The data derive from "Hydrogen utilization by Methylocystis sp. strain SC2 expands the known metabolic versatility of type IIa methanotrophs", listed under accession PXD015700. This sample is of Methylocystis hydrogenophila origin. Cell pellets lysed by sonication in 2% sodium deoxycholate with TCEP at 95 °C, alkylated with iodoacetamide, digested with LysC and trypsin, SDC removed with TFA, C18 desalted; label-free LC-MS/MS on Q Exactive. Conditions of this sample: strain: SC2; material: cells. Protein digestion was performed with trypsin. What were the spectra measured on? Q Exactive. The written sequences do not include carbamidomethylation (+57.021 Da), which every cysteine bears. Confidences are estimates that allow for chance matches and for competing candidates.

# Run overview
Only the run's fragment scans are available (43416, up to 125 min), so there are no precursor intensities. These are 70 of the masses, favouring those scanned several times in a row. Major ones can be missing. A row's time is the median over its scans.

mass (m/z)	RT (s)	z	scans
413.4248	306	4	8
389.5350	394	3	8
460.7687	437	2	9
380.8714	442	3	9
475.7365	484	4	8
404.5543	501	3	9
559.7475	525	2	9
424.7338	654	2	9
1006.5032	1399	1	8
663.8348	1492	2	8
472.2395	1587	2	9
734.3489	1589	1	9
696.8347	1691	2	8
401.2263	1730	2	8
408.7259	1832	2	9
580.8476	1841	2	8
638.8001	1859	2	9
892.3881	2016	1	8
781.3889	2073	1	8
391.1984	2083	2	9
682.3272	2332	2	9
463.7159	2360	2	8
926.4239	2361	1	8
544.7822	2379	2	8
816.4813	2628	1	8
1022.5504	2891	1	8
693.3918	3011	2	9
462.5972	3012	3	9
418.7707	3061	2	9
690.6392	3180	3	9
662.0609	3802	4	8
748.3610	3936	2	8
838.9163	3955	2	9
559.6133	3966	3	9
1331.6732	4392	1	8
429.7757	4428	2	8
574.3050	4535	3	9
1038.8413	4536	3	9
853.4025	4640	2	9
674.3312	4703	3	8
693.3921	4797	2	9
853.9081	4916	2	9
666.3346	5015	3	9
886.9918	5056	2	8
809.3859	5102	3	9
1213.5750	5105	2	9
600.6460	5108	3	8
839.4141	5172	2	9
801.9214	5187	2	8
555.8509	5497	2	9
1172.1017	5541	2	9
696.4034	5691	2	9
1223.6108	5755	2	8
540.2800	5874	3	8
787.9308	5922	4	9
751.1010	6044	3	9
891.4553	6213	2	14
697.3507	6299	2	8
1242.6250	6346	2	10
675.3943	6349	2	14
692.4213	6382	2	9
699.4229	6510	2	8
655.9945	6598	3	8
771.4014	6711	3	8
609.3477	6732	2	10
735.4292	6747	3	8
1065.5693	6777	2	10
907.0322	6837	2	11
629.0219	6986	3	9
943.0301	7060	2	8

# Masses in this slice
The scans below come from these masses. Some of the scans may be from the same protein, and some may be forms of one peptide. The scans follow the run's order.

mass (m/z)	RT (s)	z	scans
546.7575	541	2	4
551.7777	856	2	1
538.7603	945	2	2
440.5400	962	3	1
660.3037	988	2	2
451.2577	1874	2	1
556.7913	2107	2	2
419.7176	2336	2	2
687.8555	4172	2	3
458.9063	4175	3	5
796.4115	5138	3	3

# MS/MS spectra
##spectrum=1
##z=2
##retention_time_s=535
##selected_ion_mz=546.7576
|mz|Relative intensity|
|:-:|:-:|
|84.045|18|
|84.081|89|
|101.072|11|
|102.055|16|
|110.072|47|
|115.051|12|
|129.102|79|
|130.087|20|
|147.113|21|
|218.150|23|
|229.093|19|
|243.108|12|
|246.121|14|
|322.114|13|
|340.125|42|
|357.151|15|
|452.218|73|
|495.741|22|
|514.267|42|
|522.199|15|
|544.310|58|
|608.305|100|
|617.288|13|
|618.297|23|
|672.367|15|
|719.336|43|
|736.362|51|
Shortlist:
1. GGGGQQGVSM(ox)AK | 99%
From: FecR protein domain-containing protein (EHO51_07990, A0A3G8M4U6, Methylocystis rosea)
Fragment assignments: 147.113 y1, 218.150 y2, 452.218 y4, 608.305 y6, 736.362 y7, 115.051 b2, 229.093 b4, 357.151 b5, 129.102 y1-H2O, 130.087 y1-NH3, 544.310 y6-CH4SO, 672.367 y7-CH4SO, 719.336 y7-NH3, 340.125 b5-NH3, 243.108 internal-GGQ, 84.045 imm Q-NH3, 84.081 imm K-NH3, 101.072 imm Q

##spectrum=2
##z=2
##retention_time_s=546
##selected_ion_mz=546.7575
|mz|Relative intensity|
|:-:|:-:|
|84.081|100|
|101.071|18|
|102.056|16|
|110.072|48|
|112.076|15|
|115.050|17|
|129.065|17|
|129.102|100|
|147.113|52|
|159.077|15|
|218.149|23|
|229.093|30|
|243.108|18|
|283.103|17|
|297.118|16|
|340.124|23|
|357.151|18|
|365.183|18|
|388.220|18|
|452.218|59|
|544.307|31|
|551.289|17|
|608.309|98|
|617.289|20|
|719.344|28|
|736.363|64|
Same precursor as scan 1 and at about the same time. The peaks in common include that scan's b2, b4, b5, y1, y2, y4, y6 and y7.
Shortlist:
1. GGGGQQGVSM(ox)AK | 99%
From: FecR protein domain-containing protein (EHO51_07990, A0A3G8M4U6, Methylocystis rosea)
Fragment assignments: 147.113 y1, 218.149 y2, 365.183 y3, 452.218 y4, 551.289 y5, 608.309 y6, 736.363 y7, 115.050 b2, 229.093 b4, 357.151 b5, 129.102 y1-H2O, 388.220 y4-CH4SO, 544.307 y6-CH4SO, 719.344 y7-NH3, 340.124 b5-NH3, 243.108 internal-GGQ, 84.081 imm K-NH3, 101.071 imm Q

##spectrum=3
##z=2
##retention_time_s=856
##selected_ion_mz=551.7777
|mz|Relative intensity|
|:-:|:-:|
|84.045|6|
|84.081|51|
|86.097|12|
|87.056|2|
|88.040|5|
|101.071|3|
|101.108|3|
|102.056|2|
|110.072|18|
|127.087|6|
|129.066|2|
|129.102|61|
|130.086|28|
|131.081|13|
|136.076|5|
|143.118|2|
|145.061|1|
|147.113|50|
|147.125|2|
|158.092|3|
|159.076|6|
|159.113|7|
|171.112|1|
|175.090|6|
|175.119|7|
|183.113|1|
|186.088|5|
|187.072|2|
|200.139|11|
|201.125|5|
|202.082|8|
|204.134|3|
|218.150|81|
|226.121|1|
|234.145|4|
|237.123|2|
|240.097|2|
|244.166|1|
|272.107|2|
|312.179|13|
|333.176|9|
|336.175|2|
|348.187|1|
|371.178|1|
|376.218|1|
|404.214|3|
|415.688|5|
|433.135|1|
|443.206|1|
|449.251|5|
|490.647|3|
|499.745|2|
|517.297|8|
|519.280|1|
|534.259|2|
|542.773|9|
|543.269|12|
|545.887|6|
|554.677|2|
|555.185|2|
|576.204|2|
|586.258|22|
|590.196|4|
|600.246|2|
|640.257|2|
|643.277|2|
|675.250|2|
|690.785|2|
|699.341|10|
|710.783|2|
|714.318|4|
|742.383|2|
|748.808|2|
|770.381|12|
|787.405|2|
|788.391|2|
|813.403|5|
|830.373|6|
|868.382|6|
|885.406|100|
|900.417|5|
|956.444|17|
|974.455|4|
Shortlist:
1. NAREDIADAK | 99%
From: ATP synthase epsilon chain (atpC, A0ABX6EJM9, Methylocystis rosea)
Fragment assignments: 147.113 y1, 218.150 y2, 333.176 y3, 404.214 y4, 517.297 y5, 186.088 b2, 586.258 b5, 699.341 b6, 770.381 b7, 885.406 b8, 443.206 b8++, 956.444 b9, 129.102 y1-H2O, 130.086 y1-NH3, 200.139 y2-H2O, 201.125 y2-NH3, 868.382 b8-NH3, 87.056 a1, 158.092 a2, 742.383 a7, 542.773 p-H2O++, 543.269 p-NH3++, 159.076 internal-AD-CO, 187.072 internal-AD, 84.045 imm E-H2O, 84.081 imm K-NH3, 86.097 imm L/I, 88.040 imm D, 101.108 imm K, 102.056 imm E

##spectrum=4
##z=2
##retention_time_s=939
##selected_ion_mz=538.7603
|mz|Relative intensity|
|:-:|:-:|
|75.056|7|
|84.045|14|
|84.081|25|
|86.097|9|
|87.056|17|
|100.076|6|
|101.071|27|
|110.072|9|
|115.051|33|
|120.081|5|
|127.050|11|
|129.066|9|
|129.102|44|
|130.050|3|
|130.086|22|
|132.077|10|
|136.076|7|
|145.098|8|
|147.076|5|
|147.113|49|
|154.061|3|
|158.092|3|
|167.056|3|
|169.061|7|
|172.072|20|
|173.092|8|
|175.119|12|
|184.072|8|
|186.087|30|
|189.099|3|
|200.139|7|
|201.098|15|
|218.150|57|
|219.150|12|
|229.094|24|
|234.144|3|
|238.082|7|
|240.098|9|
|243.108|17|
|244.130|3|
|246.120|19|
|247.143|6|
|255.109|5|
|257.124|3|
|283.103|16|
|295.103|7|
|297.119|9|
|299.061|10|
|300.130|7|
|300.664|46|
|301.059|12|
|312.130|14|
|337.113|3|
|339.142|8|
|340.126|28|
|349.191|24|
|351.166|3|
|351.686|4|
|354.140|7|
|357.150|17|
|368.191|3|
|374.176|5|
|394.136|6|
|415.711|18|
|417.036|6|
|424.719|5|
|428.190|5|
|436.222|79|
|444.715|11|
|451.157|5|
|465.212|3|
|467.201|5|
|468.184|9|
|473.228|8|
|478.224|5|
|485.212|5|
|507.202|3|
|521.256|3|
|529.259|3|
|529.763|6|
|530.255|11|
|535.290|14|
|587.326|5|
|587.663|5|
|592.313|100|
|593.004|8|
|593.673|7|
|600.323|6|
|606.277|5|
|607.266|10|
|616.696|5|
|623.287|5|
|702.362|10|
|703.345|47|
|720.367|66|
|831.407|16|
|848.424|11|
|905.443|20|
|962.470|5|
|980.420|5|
Against scan 2, the neutral mass is about 15.99 Da lighter. The peaks in common include that scan's b2, b4, b5, y1 and y2. Shifted by that mass: scan 2's y3 to 349.191, y4 to 436.222, y5 to 535.290, y6 to 592.313, y7 to 720.367.
Shortlist:
1. GGGGQQGVSMAK | 99%
From: FecR protein domain-containing protein (EHO51_07990, A0A3G8M4U6, Methylocystis rosea)
Fragment assignments: 147.113 y1, 218.150 y2, 349.191 y3, 436.222 y4, 535.290 y5, 592.313 y6, 720.367 y7, 848.424 y8, 424.719 y8++, 905.443 y9, 962.470 y10, 115.051 b2, 172.072 b3, 229.094 b4, 357.150 b5, 485.212 b6, 129.102 y1-H2O, 130.086 y1-NH3, 200.139 y2-H2O, 702.362 y7-H2O, 703.345 y7-NH3, 351.686 y7-H2O++, 831.407 y8-NH3, 415.711 y8-H2O++, 444.715 y9-NH3++, 473.228 y10-NH3++, 154.061 b3-H2O, 339.142 b5-H2O, 340.126 b5-NH3, 467.201 b6-H2O, 468.184 b6-NH3, 623.287 b8-H2O, 87.056 a2, 201.098 a4, 529.763 p-H2O++, 530.255 p-NH3++, 158.092 internal-GQ-CO, 186.087 internal-GQ, 243.108 internal-GGQ, 244.130 internal-GVS, 257.124 internal-QQ, 300.130 internal-GGGQ, 84.045 imm Q-NH3, 84.081 imm K-NH3, 101.071 imm Q

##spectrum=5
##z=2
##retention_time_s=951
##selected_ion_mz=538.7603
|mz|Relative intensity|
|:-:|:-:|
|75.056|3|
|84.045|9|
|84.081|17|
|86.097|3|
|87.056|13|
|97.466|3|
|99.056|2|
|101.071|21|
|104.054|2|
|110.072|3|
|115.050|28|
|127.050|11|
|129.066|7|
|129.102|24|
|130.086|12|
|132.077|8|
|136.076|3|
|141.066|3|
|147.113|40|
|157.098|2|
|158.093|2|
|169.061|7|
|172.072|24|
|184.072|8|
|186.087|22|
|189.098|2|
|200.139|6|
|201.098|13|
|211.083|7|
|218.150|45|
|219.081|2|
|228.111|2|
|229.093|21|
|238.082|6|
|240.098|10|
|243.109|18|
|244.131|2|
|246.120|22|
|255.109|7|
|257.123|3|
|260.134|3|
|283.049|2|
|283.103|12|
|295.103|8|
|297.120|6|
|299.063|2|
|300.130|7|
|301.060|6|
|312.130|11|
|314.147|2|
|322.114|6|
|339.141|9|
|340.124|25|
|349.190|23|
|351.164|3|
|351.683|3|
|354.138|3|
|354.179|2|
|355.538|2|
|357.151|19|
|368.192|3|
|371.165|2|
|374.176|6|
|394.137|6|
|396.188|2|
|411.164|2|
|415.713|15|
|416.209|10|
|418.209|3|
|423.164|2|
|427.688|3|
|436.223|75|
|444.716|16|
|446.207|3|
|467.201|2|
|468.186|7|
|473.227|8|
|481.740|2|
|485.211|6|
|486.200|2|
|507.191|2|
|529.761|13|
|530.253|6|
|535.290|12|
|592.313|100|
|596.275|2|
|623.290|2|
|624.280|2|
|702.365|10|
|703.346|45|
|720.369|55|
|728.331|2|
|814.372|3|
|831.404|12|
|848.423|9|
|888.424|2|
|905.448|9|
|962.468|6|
The same precursor as scan 4 and at about the same time. The peaks in common include that scan's y3, y4, y5, y6, y7, y8, y9 and y10.
Shortlist:
1. GGGGQQGVSMAK | 99%
From: FecR protein domain-containing protein (EHO51_07990, A0A3G8M4U6, Methylocystis rosea)
Fragment assignments: 147.113 y1, 218.150 y2, 349.190 y3, 436.223 y4, 535.290 y5, 592.313 y6, 720.369 y7, 848.423 y8, 905.448 y9, 962.468 y10, 481.740 y10++, 115.050 b2, 172.072 b3, 229.093 b4, 357.151 b5, 485.211 b6, 728.331 b9, 129.102 y1-H2O, 130.086 y1-NH3, 200.139 y2-H2O, 418.209 y4-H2O, 702.365 y7-H2O, 703.346 y7-NH3, 351.683 y7-H2O++, 831.404 y8-NH3, 415.713 y8-H2O++, 416.209 y8-NH3++, 888.424 y9-NH3, 444.716 y9-NH3++, 473.227 y10-NH3++, 211.083 b4-H2O, 339.141 b5-H2O, 340.124 b5-NH3, 467.201 b6-H2O, 468.186 b6-NH3, 623.290 b8-H2O, 87.056 a2, 201.098 a4, 529.761 p-H2O++, 530.253 p-NH3++, 157.098 internal-GV, 158.093 internal-GQ-CO, 186.087 internal-GQ, 219.081 internal-SM, 243.109 internal-GGQ, 244.131 internal-GVS, 257.123 internal-QQ, 300.130 internal-GGGQ, 314.147 internal-GQQ, 371.165 internal-GGQQ, 84.045 imm Q-NH3, 84.081 imm K-NH3, 101.071 imm Q, 104.054 imm M

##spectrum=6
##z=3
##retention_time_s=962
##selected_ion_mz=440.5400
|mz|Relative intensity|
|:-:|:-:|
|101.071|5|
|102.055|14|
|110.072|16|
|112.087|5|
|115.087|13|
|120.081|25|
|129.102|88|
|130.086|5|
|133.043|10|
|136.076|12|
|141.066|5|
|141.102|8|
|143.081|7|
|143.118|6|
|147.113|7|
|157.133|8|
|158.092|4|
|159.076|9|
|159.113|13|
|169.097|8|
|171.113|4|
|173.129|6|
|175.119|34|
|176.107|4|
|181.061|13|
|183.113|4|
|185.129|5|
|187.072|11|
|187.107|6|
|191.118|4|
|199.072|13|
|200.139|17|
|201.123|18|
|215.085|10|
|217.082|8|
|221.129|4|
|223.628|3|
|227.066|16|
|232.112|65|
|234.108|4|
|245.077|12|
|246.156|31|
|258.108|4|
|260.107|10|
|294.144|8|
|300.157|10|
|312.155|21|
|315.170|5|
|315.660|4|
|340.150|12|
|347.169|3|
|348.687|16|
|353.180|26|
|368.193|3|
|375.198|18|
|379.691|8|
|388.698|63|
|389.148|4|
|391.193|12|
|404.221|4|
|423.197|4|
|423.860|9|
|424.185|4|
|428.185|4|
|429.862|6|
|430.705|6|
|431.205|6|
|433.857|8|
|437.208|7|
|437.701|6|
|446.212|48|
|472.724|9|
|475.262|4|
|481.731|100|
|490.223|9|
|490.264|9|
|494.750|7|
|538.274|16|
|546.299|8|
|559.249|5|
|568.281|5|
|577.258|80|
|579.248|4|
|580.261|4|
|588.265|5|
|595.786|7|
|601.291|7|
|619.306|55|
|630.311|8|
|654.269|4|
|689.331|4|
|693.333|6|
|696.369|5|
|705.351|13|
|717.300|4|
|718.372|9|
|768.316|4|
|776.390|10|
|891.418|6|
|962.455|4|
Shortlist:
1. EDIADAKSDEAR | 99%
From: ATP synthase epsilon chain (atpC, A0ABX6EJM9, Methylocystis rosea)
Fragment assignments: 175.119 y1, 246.156 y2, 375.198 y3, 490.223 y4, 577.258 y5, 705.351 y6, 353.180 y6++, 776.390 y7, 388.698 y7++, 891.418 y8, 446.212 y8++, 962.455 y9, 481.731 y9++, 538.274 y10++, 595.786 y11++, 245.077 b2, 158.092 y1-NH3, 559.249 y5-H2O, 379.691 y7-H2O++, 437.208 y8-H2O++, 437.701 y8-NH3++, 472.724 y9-H2O++, 227.066 b2-H2O, 340.150 b3-H2O, 102.055 a1, 217.082 a2, 157.133 internal-IA-CO, 159.076 internal-AD-CO, 185.129 internal-IA, 187.072 internal-AD, 200.139 internal-AK, 258.108 internal-ADA, 300.157 internal-DIA, 112.087 imm R-NH3

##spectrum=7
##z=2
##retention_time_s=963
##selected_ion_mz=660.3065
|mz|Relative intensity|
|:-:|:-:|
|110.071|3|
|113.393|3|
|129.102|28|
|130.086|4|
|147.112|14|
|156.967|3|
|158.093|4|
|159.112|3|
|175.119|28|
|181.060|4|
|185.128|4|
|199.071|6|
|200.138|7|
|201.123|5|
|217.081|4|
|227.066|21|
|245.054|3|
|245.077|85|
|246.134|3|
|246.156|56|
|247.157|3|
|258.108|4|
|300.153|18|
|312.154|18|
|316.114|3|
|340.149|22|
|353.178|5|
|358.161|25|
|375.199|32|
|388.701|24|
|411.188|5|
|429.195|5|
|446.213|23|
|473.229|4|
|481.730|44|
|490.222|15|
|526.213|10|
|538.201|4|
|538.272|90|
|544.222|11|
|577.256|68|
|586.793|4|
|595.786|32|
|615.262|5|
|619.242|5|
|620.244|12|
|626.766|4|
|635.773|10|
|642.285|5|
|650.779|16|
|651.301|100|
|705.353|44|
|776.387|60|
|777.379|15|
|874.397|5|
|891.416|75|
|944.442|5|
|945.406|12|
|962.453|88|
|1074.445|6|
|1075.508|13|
Same neutral mass as scan 6, at another charge and at about the same time. Recurring here: that scan's y7, y7++, y8, y8++, y9, y9++, y10++ and y11++.
Shortlist:
1. EDIADAKSDEAR | 99%
From: ATP synthase epsilon chain (atpC, A0ABX6EJM9, Methylocystis rosea)
Fragment assignments: 175.119 y1, 246.156 y2, 375.199 y3, 490.222 y4, 577.256 y5, 705.353 y6, 353.178 y6++, 776.387 y7, 388.701 y7++, 891.416 y8, 446.213 y8++, 962.453 y9, 481.730 y9++, 538.272 y10++, 595.786 y11++, 245.077 b2, 358.161 b3, 429.195 b4, 544.222 b5, 615.262 b6, 945.406 b9, 158.093 y1-NH3, 874.397 y8-NH3, 944.442 y9-H2O, 227.066 b2-H2O, 340.149 b3-H2O, 411.188 b4-H2O, 526.213 b5-H2O, 217.081 a2, 651.301 p-H2O++, 185.128 internal-IA, 200.138 internal-AK, 258.108 internal-ADA, 300.153 internal-DIA, 316.114 internal-DEA

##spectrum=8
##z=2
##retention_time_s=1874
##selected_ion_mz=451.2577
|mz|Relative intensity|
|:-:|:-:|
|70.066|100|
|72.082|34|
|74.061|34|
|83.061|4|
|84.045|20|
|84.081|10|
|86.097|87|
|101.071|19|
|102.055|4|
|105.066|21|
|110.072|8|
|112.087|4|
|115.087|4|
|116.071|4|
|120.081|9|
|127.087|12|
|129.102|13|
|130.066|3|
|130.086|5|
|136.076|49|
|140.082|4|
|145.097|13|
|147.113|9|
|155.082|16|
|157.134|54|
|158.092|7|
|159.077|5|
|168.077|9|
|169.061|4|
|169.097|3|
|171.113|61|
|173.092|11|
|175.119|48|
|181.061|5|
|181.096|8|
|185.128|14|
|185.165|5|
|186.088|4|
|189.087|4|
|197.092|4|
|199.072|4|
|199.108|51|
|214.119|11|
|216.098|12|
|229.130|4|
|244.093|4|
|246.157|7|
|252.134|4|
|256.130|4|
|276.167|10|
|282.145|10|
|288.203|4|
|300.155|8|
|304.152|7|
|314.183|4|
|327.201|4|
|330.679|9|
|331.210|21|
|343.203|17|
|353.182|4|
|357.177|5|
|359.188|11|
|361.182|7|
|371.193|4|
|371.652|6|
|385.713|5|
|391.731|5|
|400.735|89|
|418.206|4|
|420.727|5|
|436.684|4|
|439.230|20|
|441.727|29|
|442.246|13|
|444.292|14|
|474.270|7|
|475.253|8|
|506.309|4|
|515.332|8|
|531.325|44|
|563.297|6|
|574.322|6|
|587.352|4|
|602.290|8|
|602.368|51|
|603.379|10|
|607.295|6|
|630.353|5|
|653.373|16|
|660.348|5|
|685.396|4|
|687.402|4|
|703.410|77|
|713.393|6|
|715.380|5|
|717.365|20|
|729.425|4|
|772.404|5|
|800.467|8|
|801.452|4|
Shortlist:
1. TPTASIGVR | 99%
From: FecR protein domain-containing protein (EHO51_07990, A0A3G8M4U6, Methylocystis rosea)
Fragment assignments: 175.119 y1, 331.210 y3, 444.292 y4, 531.325 y5, 602.368 y6, 703.410 y7, 800.467 y8, 400.735 y8++, 199.108 b2, 300.155 b3, 371.193 b4, 158.092 y1-NH3, 314.183 y3-NH3, 685.396 y7-H2O, 343.203 y7-H2O++, 391.731 y8-H2O++, 181.096 b2-H2O, 282.145 b3-H2O, 353.182 b4-H2O, 74.061 a1, 171.113 a2, 145.097 internal-TA-CO, 155.082 internal-TA-H2O, 159.077 internal-AS, 173.092 internal-TA, 357.177 internal-PTAS, 70.066 imm P, 72.082 imm V, 86.097 imm L/I, 112.087 imm R-NH3

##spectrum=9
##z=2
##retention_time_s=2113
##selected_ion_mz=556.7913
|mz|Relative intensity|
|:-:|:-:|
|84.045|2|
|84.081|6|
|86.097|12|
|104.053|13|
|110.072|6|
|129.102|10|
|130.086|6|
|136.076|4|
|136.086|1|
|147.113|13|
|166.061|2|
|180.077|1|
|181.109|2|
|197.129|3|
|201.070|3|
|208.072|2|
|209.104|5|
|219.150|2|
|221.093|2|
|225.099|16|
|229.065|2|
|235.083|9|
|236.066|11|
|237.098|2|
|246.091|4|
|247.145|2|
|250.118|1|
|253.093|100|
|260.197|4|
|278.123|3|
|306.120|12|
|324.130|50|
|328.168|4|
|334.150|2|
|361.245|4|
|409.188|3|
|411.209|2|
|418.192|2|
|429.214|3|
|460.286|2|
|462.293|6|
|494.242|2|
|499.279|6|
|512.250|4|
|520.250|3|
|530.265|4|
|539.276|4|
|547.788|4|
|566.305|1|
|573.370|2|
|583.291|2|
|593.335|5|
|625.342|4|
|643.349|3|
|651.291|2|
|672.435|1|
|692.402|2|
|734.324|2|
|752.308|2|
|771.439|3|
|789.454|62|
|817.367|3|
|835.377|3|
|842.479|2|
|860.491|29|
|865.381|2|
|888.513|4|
Shortlist:
1. DHAPVMTTLK | 99%
From: ATP synthase epsilon chain (atpC, A0ABX6EJM9, Methylocystis rosea)
Fragment assignments: 147.113 y1, 260.197 y2, 361.245 y3, 462.293 y4, 593.335 y5, 692.402 y6, 789.454 y7, 860.491 y8, 499.279 y9++, 253.093 b2, 324.130 b3, 520.250 b5, 651.291 b6, 129.102 y1-H2O, 130.086 y1-NH3, 771.439 y7-H2O, 842.479 y8-H2O, 235.083 b2-H2O, 306.120 b3-H2O, 734.324 b7-H2O, 835.377 b8-H2O, 418.192 b8-H2O++, 225.099 a2, 547.788 p-H2O++, 181.109 internal-HA-CO, 197.129 internal-PV, 209.104 internal-HA, 328.168 internal-PVM, 429.214 internal-PVMT, 530.265 internal-PVMTT, 643.349 internal-PVMTTL, 84.081 imm K-NH3, 86.097 imm L/I, 104.053 imm M, 110.072 imm H

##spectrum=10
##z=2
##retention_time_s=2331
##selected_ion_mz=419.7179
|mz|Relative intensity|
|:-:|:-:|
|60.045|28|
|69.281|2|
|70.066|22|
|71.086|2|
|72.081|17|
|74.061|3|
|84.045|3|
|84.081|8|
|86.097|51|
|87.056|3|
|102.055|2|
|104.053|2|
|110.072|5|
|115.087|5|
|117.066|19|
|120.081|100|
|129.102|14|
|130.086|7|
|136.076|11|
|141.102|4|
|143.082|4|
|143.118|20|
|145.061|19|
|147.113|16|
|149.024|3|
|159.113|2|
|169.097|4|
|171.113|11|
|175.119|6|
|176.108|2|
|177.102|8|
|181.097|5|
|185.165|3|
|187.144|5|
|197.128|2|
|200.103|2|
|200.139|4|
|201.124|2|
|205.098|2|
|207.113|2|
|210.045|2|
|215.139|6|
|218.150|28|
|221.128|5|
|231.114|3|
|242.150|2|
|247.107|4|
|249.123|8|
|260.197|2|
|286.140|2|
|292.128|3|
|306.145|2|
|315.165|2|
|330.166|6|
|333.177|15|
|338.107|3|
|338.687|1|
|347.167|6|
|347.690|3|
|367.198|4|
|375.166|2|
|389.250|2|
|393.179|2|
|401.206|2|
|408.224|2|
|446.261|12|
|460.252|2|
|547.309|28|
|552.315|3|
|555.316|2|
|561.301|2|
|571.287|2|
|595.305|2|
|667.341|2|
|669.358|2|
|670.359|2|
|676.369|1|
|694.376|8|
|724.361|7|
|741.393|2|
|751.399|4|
Shortlist:
1. SGFTIDAK | 99%
From: DUF3617 family protein (F7D13_08135, A0ABX6EHF9, Methylocystis rosea)
Fragment assignments: 147.113 y1, 218.150 y2, 333.177 y3, 446.261 y4, 547.309 y5, 694.376 y6, 347.690 y6++, 751.399 y7, 145.061 b2, 292.128 b3, 393.179 b4, 129.102 y1-H2O, 130.086 y1-NH3, 200.139 y2-H2O, 201.124 y2-NH3, 315.165 y3-H2O, 676.369 y6-H2O, 338.687 y6-H2O++, 367.198 y7-H2O++, 375.166 b4-H2O, 60.045 a1, 117.066 a2, 177.102 internal-GF-CO, 187.144 internal-TI-CO, 197.128 internal-TI-H2O, 205.098 internal-GF, 215.139 internal-TI, 221.128 internal-FT-CO, 231.114 internal-FT-H2O, 249.123 internal-FT, 306.145 internal-GFT, 330.166 internal-TID, 401.206 internal-TIDA, 74.061 imm T, 84.081 imm K-NH3, 86.097 imm L/I, 120.081 imm F
Further peaks fit a co-eluting peptide: LGDYLTR/2 at m/z 419.23, with 171.113 b2, 175.119 y1, 286.140 b3, 389.250 y3, 552.315 y4, 667.341 y5, 724.361 y6

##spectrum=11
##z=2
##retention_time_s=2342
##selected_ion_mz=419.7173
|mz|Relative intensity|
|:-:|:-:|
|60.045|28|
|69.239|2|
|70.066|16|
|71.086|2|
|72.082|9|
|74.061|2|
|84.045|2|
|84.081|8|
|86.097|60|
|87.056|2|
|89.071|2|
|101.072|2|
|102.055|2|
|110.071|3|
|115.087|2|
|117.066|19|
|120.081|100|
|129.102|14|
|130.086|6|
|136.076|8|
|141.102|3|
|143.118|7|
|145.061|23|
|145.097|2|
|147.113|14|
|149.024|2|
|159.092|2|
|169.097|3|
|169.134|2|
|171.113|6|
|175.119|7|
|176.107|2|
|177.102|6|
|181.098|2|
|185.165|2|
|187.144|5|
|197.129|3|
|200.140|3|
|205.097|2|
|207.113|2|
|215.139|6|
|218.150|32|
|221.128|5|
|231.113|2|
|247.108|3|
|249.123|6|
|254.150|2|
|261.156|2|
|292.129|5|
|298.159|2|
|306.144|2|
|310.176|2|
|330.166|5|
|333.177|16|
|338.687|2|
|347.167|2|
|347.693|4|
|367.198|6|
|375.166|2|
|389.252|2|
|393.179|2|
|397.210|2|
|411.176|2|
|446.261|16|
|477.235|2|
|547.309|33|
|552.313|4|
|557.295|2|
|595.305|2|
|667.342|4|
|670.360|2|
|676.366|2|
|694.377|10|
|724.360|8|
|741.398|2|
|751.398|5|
The same precursor as scan 10 and at about the same time. The peaks in common include scan 10's y1, y2, y3, y4, y5, y6, y6++ and y7.
Shortlist:
1. SGFTIDAK | 99%
From: DUF3617 family protein (F7D13_08135, A0ABX6EHF9, Methylocystis rosea)
Fragment assignments: 147.113 y1, 218.150 y2, 333.177 y3, 446.261 y4, 547.309 y5, 694.377 y6, 347.693 y6++, 751.398 y7, 145.061 b2, 292.129 b3, 393.179 b4, 129.102 y1-H2O, 130.086 y1-NH3, 200.140 y2-H2O, 676.366 y6-H2O, 338.687 y6-H2O++, 367.198 y7-H2O++, 375.166 b4-H2O, 60.045 a1, 117.066 a2, 177.102 internal-GF-CO, 187.144 internal-TI-CO, 197.129 internal-TI-H2O, 205.097 internal-GF, 215.139 internal-TI, 221.128 internal-FT-CO, 231.113 internal-FT-H2O, 249.123 internal-FT, 306.144 internal-GFT, 330.166 internal-TID, 477.235 internal-FTID, 74.061 imm T, 84.081 imm K-NH3, 86.097 imm L/I, 120.081 imm F
Further peaks fit a co-eluting peptide: LGDYLTR/2 at m/z 419.23, with 171.113 b2, 175.119 y1, 389.252 y3, 552.313 y4, 667.342 y5, 724.360 y6

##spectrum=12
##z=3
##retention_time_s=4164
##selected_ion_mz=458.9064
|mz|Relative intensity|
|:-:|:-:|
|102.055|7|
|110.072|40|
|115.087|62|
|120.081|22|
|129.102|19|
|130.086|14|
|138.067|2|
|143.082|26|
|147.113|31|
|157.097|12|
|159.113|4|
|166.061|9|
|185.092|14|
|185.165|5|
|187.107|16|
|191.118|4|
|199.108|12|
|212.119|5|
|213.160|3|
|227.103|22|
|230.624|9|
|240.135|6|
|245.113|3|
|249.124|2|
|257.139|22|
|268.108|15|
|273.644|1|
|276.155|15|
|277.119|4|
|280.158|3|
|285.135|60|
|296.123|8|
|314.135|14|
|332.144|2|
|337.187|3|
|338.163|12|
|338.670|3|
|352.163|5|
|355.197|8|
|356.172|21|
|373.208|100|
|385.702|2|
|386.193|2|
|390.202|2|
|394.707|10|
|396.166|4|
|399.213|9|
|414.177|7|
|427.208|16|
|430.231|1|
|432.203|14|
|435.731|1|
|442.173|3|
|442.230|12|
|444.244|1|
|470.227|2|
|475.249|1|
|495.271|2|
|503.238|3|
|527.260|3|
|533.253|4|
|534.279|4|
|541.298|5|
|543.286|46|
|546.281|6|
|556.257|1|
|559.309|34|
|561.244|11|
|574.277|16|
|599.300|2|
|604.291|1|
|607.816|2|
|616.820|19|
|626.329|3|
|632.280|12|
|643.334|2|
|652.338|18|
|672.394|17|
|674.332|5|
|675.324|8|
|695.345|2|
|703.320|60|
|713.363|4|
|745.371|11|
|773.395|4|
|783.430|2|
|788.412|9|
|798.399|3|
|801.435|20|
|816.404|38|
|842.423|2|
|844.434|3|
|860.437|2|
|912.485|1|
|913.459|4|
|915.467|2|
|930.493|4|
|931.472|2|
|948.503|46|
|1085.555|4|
Shortlist:
1. AAFHFELVSPEK | 99%
From: ATP synthase epsilon chain (atpC, A0ABX6EJM9, Methylocystis rosea)
Fragment assignments: 147.113 y1, 276.155 y2, 373.208 y3, 187.107 y3++, 230.624 y4++, 559.309 y5, 280.158 y5++, 672.394 y6, 801.435 y7, 948.503 y8, 1085.555 y9, 543.286 y9++, 616.820 y10++, 652.338 y11++, 143.082 b2, 427.208 b4, 574.277 b5, 703.320 b6, 352.163 b6++, 816.404 b7, 915.467 b8, 129.102 y1-H2O, 130.086 y1-NH3, 355.197 y3-H2O, 442.230 y4-H2O, 541.298 y5-H2O, 783.430 y7-H2O, 930.493 y8-H2O, 931.472 y8-NH3, 534.279 y9-H2O++, 607.816 y10-H2O++, 643.334 y11-H2O++, 798.399 b7-H2O, 115.087 a2, 399.213 a4, 546.281 a5, 675.324 a6, 788.412 a7, 157.097 internal-SP-CO, 185.092 internal-SP, 185.165 internal-LV-CO, 199.108 internal-PE-CO, 213.160 internal-LV, 227.103 internal-PE, 249.124 internal-FE-CO, 257.139 internal-FH-CO, 277.119 internal-FE, 285.135 internal-FH, 296.123 internal-SPE-H2O, 314.135 internal-SPE, 356.172 internal-AFH, 390.202 internal-FEL, 396.166 internal-HFE-H2O, 414.177 internal-HFE, 432.203 internal-FHF, 503.238 internal-AFHF, 527.260 internal-HFEL, 561.244 internal-FHFE, 102.055 imm E, 110.072 imm H, 120.081 imm F

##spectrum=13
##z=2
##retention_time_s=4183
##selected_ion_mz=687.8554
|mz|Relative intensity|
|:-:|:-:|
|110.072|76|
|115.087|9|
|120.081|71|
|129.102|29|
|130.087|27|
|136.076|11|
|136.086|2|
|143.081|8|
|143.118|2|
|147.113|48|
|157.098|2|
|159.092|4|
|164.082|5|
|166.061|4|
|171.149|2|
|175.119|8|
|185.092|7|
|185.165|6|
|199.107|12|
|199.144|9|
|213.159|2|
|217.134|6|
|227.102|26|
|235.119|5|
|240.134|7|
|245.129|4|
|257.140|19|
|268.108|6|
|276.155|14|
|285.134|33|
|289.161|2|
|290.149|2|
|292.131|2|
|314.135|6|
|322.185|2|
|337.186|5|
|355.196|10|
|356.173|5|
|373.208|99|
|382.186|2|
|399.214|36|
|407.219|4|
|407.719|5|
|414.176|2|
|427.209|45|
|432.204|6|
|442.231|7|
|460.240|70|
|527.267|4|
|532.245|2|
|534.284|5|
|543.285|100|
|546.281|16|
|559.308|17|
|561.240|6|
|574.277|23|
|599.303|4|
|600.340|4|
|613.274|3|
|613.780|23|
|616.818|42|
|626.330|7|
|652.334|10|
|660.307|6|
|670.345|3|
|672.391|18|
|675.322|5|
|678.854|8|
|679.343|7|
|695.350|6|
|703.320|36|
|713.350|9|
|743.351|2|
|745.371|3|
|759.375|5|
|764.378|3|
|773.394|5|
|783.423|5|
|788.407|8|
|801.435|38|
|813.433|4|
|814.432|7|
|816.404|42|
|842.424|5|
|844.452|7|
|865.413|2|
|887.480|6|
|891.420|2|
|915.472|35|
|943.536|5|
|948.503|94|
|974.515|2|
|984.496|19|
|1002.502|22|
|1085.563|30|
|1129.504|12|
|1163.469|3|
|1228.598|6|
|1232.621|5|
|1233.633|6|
The same neutral mass as scan 12, at another charge and at about the same time. Recurring here: scan 12's y5, y6, y7, y8, y9, y9++, y10++ and y11++.
Shortlist:
1. AAFHFELVSPEK | 99%
From: ATP synthase epsilon chain (atpC, A0ABX6EJM9, Methylocystis rosea)
Fragment assignments: 147.113 y1, 276.155 y2, 373.208 y3, 460.240 y4, 559.308 y5, 672.391 y6, 801.435 y7, 948.503 y8, 1085.563 y9, 543.285 y9++, 1232.621 y10, 616.818 y10++, 652.334 y11++, 143.081 b2, 290.149 b3, 427.209 b4, 574.277 b5, 703.320 b6, 816.404 b7, 915.472 b8, 1002.502 b9, 1228.598 b11, 129.102 y1-H2O, 130.087 y1-NH3, 355.196 y3-H2O, 442.231 y4-H2O, 783.423 y7-H2O, 534.284 y9-H2O++, 984.496 b9-H2O, 115.087 a2, 399.214 a4, 546.281 a5, 675.322 a6, 788.407 a7, 887.480 a8, 974.515 a9, 678.854 p-H2O++, 679.343 p-NH3++, 157.098 internal-SP-CO, 185.092 internal-SP, 185.165 internal-LV-CO, 199.107 internal-PE-CO, 213.159 internal-LV, 227.102 internal-PE, 257.140 internal-FH-CO, 285.134 internal-FH, 314.135 internal-SPE, 356.173 internal-AFH, 414.176 internal-HFE, 432.204 internal-FHF, 110.072 imm H, 120.081 imm F, 1233.633 y10 13C
Further peaks fit a co-eluting peptide: LSPGHAAMLYQMVQNEGGR/3 at m/z 687.00, with 175.119 y1, 289.161 y3, 532.245 y5, 660.307 y6, 759.375 y7

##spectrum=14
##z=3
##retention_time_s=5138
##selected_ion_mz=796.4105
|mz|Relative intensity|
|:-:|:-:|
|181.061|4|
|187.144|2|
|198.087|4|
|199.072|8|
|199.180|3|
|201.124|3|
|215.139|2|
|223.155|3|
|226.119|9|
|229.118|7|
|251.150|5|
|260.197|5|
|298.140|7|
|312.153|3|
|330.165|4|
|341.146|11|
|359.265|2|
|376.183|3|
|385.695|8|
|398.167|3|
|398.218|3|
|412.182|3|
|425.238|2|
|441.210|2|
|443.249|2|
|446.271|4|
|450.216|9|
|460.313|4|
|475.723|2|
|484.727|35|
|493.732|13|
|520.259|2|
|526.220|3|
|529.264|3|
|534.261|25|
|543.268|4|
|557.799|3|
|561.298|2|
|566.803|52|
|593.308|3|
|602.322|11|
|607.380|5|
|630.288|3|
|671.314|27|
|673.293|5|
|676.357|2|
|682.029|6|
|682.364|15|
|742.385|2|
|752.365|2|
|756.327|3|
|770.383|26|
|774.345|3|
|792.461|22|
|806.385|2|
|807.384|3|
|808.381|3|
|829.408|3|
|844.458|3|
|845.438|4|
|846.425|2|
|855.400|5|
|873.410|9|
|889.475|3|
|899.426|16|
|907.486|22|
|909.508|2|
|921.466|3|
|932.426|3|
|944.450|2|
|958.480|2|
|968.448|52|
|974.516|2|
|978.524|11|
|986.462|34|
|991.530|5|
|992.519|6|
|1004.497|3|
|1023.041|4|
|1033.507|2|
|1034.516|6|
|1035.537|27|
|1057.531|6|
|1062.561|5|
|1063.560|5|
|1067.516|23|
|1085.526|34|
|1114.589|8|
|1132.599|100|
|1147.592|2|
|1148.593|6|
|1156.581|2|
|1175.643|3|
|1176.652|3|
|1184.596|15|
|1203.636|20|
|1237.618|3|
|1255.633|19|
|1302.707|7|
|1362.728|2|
Shortlist:
1. HLFSGEVESVVAPGADGQFTVLK | 99%
From: ATP synthase epsilon chain (atpC, A0ABX6EJM9, Methylocystis rosea)
Fragment assignments: 260.197 y2, 359.265 y3, 460.313 y4, 607.380 y5, 792.461 y7, 907.486 y8, 978.524 y9, 1132.599 y11, 566.803 y11++, 1203.636 y12, 602.322 y12++, 1302.707 y13, 251.150 b2, 398.218 b3, 671.314 b6, 770.383 b7, 385.695 b7++, 899.426 b8, 450.216 b8++, 986.462 b9, 493.732 b9++, 1085.526 b10, 543.268 b10++, 1184.596 b11, 1255.633 b12, 889.475 y8-H2O, 1114.589 y11-H2O, 557.799 y11-H2O++, 752.365 b7-H2O, 441.210 b8-H2O++, 968.448 b9-H2O, 484.727 b9-H2O++, 1067.516 b10-H2O, 534.261 b10-H2O++, 1237.618 b12-H2O, 223.155 a2, 742.385 a7, 1057.531 a10, 201.124 internal-TV, 226.119 internal-APG, 229.118 internal-EV, 341.146 internal-PGAD, 398.167 internal-PGADG

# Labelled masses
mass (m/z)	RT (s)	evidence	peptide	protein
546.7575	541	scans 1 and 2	GGGGQQGVSM(ox)AK	FecR protein domain-containing protein (A0A3G8M4U6)
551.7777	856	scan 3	NAREDIADAK	atpC
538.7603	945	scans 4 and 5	GGGGQQGVSMAK	FecR protein domain-containing protein (A0A3G8M4U6)
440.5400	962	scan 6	EDIADAKSDEAR	atpC
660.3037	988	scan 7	EDIADAKSDEAR	atpC
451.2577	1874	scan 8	TPTASIGVR	FecR protein domain-containing protein (A0A3G8M4U6)
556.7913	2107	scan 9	DHAPVMTTLK	atpC
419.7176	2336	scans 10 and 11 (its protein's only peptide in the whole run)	SGFTIDAK	DUF3617 family protein (A0ABX6EHF9) (rests on one peptide)
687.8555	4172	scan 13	AAFHFELVSPEK	atpC
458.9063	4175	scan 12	AAFHFELVSPEK	atpC
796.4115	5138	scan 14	HLFSGEVESVVAPGADGQFTVLK	atpC

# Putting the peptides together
- Scans 1, 2, 4, 5 and 8: 2 peptides of FecR protein domain-containing protein (EHO51_07990, A0A3G8M4U6, Methylocystis rosea). These scans cover residues 94-105 and 125-133 of its 405 residues.
- Scans 3, 6, 7, 9, 12, 13 and 14: 5 peptides of ATP synthase epsilon chain (atpC, A0ABX6EJM9, Methylocystis rosea). These scans cover residues 2-46 and 100-114 of its 133 residues.